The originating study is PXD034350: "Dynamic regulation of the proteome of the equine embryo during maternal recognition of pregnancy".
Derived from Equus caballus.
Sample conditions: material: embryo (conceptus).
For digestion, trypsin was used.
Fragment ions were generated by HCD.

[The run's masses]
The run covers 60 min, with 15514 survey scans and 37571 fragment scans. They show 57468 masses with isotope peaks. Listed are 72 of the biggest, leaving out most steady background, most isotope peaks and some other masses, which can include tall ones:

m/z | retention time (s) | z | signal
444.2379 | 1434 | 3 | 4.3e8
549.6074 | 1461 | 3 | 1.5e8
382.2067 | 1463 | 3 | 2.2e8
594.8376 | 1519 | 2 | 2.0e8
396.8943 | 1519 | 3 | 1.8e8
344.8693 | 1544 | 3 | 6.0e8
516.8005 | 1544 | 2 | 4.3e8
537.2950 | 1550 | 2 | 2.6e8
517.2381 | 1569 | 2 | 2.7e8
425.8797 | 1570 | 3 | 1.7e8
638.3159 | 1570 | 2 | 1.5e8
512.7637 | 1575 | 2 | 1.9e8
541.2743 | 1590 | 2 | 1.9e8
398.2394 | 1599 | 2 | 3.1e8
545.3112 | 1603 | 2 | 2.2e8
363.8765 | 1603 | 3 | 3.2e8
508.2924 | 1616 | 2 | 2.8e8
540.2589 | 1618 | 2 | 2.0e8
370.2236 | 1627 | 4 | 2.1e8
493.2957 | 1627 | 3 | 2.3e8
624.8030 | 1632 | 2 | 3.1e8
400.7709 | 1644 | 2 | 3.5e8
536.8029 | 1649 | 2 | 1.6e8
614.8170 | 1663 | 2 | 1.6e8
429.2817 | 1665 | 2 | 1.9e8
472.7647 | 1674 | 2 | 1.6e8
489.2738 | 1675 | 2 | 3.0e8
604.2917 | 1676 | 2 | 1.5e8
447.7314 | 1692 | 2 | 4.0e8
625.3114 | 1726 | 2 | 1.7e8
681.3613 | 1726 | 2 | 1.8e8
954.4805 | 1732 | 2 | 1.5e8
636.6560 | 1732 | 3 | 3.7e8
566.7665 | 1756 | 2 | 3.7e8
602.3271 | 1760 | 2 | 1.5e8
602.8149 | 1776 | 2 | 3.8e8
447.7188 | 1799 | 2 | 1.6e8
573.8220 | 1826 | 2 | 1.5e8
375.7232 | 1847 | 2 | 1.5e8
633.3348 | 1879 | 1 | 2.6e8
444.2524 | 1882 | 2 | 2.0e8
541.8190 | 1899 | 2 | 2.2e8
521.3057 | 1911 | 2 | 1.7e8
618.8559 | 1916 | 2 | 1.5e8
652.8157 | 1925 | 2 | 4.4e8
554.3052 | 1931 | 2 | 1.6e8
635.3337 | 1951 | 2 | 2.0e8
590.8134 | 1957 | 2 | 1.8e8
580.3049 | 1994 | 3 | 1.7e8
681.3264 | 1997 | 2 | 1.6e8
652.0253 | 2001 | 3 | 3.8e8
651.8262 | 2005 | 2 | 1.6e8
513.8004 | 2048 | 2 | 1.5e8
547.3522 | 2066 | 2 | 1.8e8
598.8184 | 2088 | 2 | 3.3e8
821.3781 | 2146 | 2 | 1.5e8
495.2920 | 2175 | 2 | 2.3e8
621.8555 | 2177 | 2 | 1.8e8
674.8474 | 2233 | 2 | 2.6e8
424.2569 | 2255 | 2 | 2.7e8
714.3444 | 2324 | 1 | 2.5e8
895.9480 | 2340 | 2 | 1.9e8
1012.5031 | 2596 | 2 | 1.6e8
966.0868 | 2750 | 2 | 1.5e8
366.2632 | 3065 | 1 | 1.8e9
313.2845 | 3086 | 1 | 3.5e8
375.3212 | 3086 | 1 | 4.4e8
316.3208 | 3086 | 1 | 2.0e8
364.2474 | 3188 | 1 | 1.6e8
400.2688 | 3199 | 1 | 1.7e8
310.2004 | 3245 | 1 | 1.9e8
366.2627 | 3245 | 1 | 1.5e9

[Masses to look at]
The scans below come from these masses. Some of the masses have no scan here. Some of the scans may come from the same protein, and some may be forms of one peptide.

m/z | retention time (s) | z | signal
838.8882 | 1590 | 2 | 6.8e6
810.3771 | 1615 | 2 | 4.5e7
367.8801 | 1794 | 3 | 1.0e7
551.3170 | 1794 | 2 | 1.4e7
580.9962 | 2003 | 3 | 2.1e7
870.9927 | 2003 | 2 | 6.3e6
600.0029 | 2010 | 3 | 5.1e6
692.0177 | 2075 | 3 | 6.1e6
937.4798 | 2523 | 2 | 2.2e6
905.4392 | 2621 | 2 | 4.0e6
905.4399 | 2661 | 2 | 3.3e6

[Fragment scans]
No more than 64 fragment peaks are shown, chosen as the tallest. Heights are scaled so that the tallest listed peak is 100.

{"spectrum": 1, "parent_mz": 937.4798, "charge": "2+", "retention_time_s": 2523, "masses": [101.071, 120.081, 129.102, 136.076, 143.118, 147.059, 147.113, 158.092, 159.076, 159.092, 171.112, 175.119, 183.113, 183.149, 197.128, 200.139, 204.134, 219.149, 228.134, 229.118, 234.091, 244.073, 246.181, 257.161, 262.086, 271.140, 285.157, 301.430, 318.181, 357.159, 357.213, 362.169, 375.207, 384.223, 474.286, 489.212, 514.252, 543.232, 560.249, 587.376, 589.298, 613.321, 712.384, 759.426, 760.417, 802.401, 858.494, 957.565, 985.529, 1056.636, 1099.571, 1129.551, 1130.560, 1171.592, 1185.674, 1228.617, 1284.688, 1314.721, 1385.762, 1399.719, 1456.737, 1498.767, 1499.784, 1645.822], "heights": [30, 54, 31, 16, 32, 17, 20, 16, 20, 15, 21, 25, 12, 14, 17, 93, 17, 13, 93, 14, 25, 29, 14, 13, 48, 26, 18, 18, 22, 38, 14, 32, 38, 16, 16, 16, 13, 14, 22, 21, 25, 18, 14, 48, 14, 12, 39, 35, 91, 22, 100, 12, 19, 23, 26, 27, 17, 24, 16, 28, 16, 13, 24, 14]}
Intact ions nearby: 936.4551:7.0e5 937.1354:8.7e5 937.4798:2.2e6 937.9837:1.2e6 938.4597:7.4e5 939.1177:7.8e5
Peak assignments: 147.11 = y1 +K; 246.18 = y2 +V; 474.29 = y4 +VE; 587.38 = y5 +L; 759.43 = y7 +GD; 858.49 = y8 +V; 957.57 = y9 +V; 1056.64 = y10 +V; 1185.67 = y11 +E; 1314.72 = y12 +E; 1385.76 = y13 +A; 1499.78 = y14 +N; 262.09 = b2 +[Carbamyl]-MS; 489.21 = b4 +IN; 560.25 = b5 +A; 129.10 = y1-H2O; 357.21 = y3-H2O; 244.07 = b2-H2O; 357.16 = b3-H2O; 543.23 = b5-NH3; 147.06 = a1; 234.09 = a2
Possible sequences:
1) [Carbamyl]-MSINAEEVVVGDLVEVK (75%)
Protein: Sodium/potassium-transporting ATPase subunit alpha-1 (ATP1A1, P18907), if the peptide is right

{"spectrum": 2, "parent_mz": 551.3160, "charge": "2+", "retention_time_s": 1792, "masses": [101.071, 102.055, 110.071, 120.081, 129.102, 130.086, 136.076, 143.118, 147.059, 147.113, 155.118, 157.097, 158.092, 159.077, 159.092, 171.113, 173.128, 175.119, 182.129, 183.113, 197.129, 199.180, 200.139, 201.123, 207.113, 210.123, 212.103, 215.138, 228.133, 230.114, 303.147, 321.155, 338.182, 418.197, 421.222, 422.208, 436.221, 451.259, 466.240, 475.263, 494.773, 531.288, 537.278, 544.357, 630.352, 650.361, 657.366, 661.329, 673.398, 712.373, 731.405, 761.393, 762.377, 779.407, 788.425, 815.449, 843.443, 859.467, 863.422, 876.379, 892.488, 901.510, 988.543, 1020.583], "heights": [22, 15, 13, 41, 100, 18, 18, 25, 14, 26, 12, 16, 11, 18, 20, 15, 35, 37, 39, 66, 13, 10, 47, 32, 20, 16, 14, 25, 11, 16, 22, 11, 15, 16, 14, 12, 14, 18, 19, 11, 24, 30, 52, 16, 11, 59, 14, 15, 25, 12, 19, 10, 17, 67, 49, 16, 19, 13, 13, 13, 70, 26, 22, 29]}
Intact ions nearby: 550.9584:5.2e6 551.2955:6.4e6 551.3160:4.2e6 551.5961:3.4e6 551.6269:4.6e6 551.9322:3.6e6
Peak assignments: 147.11 = y1 +K; 544.36 = y4 +LQR; 673.40 = y5 +E; 788.43 = y6 +D; 901.51 = y7 +L; 451.26 = y7^2+; 988.54 = y8 +S; 494.77 = y8^2+; 201.12 = b2 +LS; 129.10 = y1-H2O; 130.09 = y1-NH3; 183.11 = b2-H2O; 173.13 = a2; 101.07 = imm(Q); 102.06 = imm(E)
Possible sequences:
1) LSLDELQRK (99%)
Protein: Sodium/potassium-transporting ATPase subunit alpha-1 (ATP1A1, P18907)

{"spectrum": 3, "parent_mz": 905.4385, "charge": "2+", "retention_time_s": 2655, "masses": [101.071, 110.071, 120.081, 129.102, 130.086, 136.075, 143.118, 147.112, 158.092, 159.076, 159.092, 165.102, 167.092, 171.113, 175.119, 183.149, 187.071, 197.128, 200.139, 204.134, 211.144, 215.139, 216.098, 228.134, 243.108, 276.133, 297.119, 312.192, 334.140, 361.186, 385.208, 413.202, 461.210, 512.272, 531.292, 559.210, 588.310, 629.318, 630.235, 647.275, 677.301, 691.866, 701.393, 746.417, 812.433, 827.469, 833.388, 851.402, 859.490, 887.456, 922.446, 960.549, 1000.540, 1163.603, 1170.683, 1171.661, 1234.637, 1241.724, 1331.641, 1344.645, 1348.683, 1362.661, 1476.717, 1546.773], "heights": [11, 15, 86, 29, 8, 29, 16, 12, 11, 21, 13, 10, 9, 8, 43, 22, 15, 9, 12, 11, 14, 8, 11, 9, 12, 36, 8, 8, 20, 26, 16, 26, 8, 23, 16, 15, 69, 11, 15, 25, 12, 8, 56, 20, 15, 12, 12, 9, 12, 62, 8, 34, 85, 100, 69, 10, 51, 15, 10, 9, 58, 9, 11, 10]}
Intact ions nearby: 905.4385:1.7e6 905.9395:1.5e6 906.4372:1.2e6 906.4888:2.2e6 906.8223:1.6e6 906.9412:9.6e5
Peak assignments: 175.12 = y1 +R; 361.19 = y3 +GE; 531.29 = y5 +GL; 588.31 = y6 +G; 701.39 = y7 +L; 887.46 = y8 +E[Carbamidomethyl]; 1000.54 = y9 +L; 1163.60 = y10 +Y; 1234.64 = y11 +A; 1348.68 = y12 +N; 187.07 = b2 +DA; 334.14 = b3 +F; 647.28 = b6 +QNA; 158.09 = y1-NH3; 559.21 = b5-NH3; 159.08 = a2; 143.12 = LG-CO internal; 171.11 = LG internal; 228.13 = LGG internal; 243.11 = QN internal; 276.13 = FQ internal; 461.21 = AFQN internal; 101.07 = imm(Q); 120.08 = imm(F); 136.08 = imm(Y)
Possible sequences:
1) DAFQNAYLE[Carbamidomethyl]LGGLGER (90%)
Protein: Sodium/potassium-transporting ATPase subunit alpha-1 (ATP1A1, P18907)

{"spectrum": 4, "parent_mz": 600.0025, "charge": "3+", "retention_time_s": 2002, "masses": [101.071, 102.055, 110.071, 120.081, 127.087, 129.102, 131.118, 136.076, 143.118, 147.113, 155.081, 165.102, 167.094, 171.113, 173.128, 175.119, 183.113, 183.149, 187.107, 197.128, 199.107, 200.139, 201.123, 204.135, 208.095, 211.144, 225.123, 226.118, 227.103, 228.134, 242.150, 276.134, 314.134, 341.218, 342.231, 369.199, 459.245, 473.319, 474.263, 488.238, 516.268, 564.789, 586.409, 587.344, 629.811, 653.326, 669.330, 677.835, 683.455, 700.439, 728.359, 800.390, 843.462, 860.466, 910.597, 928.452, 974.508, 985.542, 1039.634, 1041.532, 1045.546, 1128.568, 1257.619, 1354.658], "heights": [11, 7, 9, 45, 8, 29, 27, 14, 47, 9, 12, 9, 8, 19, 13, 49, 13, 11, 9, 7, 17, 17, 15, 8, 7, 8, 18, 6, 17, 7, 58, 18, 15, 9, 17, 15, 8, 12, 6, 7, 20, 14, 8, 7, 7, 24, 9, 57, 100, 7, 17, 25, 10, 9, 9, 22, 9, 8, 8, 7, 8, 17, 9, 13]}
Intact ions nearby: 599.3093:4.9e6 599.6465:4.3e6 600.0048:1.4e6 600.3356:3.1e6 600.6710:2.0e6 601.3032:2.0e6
Peak assignments: 175.12 = y1 +R; 473.32 = y3 +LK[Carbamidomethyl]; 586.41 = y4 +I; 683.46 = y5 +P; 342.23 = y5^2+; 1039.63 = y8 +ENI; 171.11 = b2 +AV; 143.12 = a2; 101.07 = imm(Q); 102.06 = imm(E); 120.08 = imm(F)
Possible sequences:
1) AVFQANQENIPILK[Carbamidomethyl]R (75%)
Protein: Sodium/potassium-transporting ATPase subunit alpha-1 (ATP1A1, P18907), if the peptide is right

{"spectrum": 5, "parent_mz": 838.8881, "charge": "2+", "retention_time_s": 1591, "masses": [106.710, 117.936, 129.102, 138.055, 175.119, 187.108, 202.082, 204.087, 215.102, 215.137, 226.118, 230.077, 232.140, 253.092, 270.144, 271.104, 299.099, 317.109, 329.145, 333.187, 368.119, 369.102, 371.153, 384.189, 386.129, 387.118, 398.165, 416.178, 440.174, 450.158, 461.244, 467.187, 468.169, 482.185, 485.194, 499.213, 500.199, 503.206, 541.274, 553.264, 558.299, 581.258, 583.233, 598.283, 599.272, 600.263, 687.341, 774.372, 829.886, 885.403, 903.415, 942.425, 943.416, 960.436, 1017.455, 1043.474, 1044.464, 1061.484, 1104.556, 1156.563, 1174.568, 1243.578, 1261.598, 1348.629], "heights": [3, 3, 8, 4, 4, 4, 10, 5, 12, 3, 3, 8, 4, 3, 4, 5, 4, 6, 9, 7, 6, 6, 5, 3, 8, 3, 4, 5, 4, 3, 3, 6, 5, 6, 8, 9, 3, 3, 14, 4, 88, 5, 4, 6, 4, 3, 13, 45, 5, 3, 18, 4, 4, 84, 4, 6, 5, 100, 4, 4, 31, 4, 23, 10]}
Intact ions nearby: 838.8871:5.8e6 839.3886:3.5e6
Peak assignments: none
Possible sequences: no peptide assigned

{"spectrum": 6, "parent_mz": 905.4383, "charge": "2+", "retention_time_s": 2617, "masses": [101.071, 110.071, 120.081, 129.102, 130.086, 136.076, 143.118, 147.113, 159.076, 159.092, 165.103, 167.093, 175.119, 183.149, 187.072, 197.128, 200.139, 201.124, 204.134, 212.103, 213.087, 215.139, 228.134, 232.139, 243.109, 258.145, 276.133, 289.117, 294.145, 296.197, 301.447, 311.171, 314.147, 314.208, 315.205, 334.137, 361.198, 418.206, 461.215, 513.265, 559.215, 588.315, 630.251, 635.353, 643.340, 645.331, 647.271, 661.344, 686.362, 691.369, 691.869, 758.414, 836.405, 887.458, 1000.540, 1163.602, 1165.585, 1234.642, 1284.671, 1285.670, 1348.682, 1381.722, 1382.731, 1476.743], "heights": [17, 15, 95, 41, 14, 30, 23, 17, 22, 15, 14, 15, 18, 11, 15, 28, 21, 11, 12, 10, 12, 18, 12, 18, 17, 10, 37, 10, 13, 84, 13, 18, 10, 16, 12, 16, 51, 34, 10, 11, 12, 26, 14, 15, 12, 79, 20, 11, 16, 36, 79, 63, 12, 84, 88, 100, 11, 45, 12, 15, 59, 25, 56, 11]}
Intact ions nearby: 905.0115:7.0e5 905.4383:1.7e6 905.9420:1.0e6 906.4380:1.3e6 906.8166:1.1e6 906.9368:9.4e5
The same precursor as scan 3. A modification may sit on another residue here, which would move the fragments between the two sites. The peaks in common include scan 3's b3, b6, y1, y8, y9, y10, y11 and y12.
Peak assignments: 175.12 = y1 +R; 418.21 = y3 +GE[Carbamidomethyl]; 588.32 = y5 +GL; 645.33 = y6 +G; 758.41 = y7 +L; 887.46 = y8 +E; 1000.54 = y9 +L; 1163.60 = y10 +Y; 1234.64 = y11 +A; 1348.68 = y12 +N; 1476.74 = y13 +Q; 187.07 = b2 +DA; 334.14 = b3 +F; 647.27 = b6 +QNA; 559.22 = b5-NH3; 630.25 = b6-NH3; 159.08 = a2; 228.13 = LGG internal; 243.11 = QN internal; 276.13 = FQ internal; 314.15 = QNA internal; 461.22 = AFQN internal; 101.07 = imm(Q); 120.08 = imm(F); 136.08 = imm(Y)
Possible sequences:
1) DAFQNAYLELGGLGE[Carbamidomethyl]R (70%)
Protein: Sodium/potassium-transporting ATPase subunit alpha-1 (ATP1A1, P18907), if the peptide is right

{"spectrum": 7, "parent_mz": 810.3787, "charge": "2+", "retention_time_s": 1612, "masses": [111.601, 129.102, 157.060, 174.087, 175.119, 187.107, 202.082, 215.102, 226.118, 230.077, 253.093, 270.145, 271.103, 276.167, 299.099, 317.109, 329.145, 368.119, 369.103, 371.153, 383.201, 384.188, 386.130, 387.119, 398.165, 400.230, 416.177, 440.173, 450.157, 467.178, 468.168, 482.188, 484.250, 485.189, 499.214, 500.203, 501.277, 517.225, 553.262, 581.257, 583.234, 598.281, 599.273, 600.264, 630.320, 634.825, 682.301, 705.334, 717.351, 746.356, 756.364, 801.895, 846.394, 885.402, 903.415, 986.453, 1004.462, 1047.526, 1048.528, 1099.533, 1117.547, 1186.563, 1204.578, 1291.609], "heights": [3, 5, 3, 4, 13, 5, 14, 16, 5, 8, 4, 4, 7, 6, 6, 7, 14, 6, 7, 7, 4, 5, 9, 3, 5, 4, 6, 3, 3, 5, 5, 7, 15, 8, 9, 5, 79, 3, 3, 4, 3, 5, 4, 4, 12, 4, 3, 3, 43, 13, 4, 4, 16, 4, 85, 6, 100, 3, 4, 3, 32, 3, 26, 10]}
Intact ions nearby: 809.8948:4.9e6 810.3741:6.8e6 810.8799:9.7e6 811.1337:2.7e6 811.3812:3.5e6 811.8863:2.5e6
Peak assignments: 175.12 = y1 +R; 276.17 = y2 +T; 501.28 = y4 +PQ; 630.32 = y5 +E; 846.39 = y7 +ES; 1004.46 = y9 +TG; 1117.55 = y10 +L; 1204.58 = y11 +S; 1291.61 = y12 +S; 215.10 = b2 +VD; 329.15 = b3 +N; 416.18 = b4 +S; 484.25 = y4-NH3; 986.45 = y9-H2O; 1099.53 = y10-H2O; 1186.56 = y11-H2O; 398.17 = b4-H2O; 598.28 = b6-H2O; 187.11 = a2; 174.09 = NS-CO internal; 202.08 = NS internal; 226.12 = PQ internal; 230.08 = DN internal; 299.10 = DNS-H2O internal; 317.11 = DNS internal
Possible sequences:
1) VDNSSLTGESEPQTR (99%)
Protein: Sodium/potassium-transporting ATPase subunit alpha-1 (ATP1A1, P18907)

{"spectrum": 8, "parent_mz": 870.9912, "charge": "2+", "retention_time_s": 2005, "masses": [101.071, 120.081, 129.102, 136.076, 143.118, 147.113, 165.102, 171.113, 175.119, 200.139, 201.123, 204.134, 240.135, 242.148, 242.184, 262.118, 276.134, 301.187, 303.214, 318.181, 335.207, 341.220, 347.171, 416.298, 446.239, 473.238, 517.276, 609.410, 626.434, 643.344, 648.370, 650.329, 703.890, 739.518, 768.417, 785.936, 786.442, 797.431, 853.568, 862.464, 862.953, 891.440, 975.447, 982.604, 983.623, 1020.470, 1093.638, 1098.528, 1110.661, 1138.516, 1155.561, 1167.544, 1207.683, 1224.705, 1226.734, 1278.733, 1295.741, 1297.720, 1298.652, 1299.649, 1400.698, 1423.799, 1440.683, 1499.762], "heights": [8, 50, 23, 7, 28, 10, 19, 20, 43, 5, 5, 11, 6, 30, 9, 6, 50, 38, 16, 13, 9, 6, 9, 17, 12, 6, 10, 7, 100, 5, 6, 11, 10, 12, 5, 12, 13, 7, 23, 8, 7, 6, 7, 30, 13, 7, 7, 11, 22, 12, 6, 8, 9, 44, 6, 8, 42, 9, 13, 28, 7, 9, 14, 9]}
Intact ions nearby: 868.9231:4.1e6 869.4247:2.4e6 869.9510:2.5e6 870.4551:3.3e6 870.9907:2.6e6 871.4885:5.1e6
Peak assignments: 175.12 = y1 +R; 303.21 = y2 +K; 416.30 = y3 +L; 626.43 = y5 +PI; 739.52 = y6 +I; 853.57 = y7 +N; 982.60 = y8 +E; 1110.66 = y9 +Q; 1224.71 = y10 +N; 1295.74 = y11 +A; 648.37 = y11^2+; 1423.80 = y12 +Q; 785.94 = y13^2+ +F; 171.11 = b2 +AV; 318.18 = b3 +F; 446.24 = b4 +Q; 517.28 = b5 +A; 609.41 = y5-NH3; 1093.64 = y9-NH3; 1207.68 = y10-NH3; 703.89 = y12-NH3^2+; 1098.53 = b10-NH3; 143.12 = a2; 242.18 = LK internal; 276.13 = FQ internal; 347.17 = FQA internal; 101.07 = imm(Q); 120.08 = imm(F); 786.44 = y13^2+ M+1
Possible sequences:
1) AVFQANQENIPILKR (99%)
Protein: Sodium/potassium-transporting ATPase subunit alpha-1 (ATP1A1, P18907)

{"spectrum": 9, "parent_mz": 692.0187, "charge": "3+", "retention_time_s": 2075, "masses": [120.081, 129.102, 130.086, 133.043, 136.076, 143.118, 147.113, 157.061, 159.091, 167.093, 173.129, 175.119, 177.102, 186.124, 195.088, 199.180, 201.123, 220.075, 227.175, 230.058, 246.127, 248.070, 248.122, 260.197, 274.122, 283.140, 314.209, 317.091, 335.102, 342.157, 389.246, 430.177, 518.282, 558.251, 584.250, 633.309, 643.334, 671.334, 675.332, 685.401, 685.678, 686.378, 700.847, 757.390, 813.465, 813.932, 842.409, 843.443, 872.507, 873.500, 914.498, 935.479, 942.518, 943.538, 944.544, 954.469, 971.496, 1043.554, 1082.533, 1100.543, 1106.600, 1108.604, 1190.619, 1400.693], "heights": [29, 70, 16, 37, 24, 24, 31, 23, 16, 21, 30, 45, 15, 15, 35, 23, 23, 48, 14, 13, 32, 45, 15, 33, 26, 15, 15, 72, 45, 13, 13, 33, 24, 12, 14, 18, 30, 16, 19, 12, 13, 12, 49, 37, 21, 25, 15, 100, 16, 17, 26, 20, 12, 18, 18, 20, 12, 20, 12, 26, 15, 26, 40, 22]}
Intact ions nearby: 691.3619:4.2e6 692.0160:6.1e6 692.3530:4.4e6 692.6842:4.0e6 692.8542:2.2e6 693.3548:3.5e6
Peak assignments: 147.11 = y1 +K; 260.20 = y2 +L; 518.28 = y4 +EE; 633.31 = y5 +D; 843.44 = y7 +PL; 971.50 = y8 +Q; 1100.54 = y9 +E; 643.33 = y11^2+ +GK; 1400.69 = y12 +N[Deamidated]; 700.85 = y12^2+; 757.39 = y13^2+ +L; 813.93 = y14^2+ +L; 248.07 = b2 +C[Carbamidomethyl]S; 335.10 = b3 +S; 129.10 = y1-H2O; 130.09 = y1-NH3; 954.47 = y8-NH3; 1082.53 = y9-H2O; 230.06 = b2-H2O; 317.09 = b3-H2O; 430.18 = b4-H2O; 133.04 = a1; 220.08 = a2; 173.13 = SI-CO internal; 186.12 = GK internal; 199.18 = IL-CO internal; 201.12 = SI internal; 227.18 = IL internal; 314.21 = SIL internal
Possible sequences:
1) C[Carbamidomethyl]SSILLN[Deamidated]GKEQPLDEELK (99%)
Protein: Sodium/potassium-transporting ATPase subunit alpha-1 (ATP1A1, P18907)

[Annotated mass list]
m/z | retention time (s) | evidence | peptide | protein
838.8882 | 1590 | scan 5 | unknown | -
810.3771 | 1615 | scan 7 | VDNSSLTGESEPQTR | ATP1A1
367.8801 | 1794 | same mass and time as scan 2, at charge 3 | LSLDELQRK | ATP1A1
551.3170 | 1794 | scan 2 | LSLDELQRK | ATP1A1
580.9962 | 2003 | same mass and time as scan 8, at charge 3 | AVFQANQENIPILKR | ATP1A1
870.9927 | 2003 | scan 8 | AVFQANQENIPILKR | ATP1A1
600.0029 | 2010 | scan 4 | AVFQANQENIPILK[Carbamidomethyl]R (uncertain) | ATP1A1, if the peptide is right
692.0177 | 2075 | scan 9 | C[Carbamidomethyl]SSILLN[Deamidated]GKEQPLDEELK | ATP1A1
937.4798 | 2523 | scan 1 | [Carbamyl]-MSINAEEVVVGDLVEVK (uncertain) | ATP1A1, if the peptide is right
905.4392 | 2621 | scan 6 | DAFQNAYLELGGLGE[Carbamidomethyl]R (uncertain) | ATP1A1, if the peptide is right
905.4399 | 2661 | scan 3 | DAFQNAYLE[Carbamidomethyl]LGGLGER | ATP1A1

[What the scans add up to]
- Scans 2, 3, 7, 8 and 9: 5 peptides of Sodium/potassium-transporting ATPase subunit alpha-1 (ATP1A1, P18907). These scans cover residues 44-52, 211-225, 429-443 and 516-549 of its 1021 residues. Scans 1, 4 and 6 may belong here too.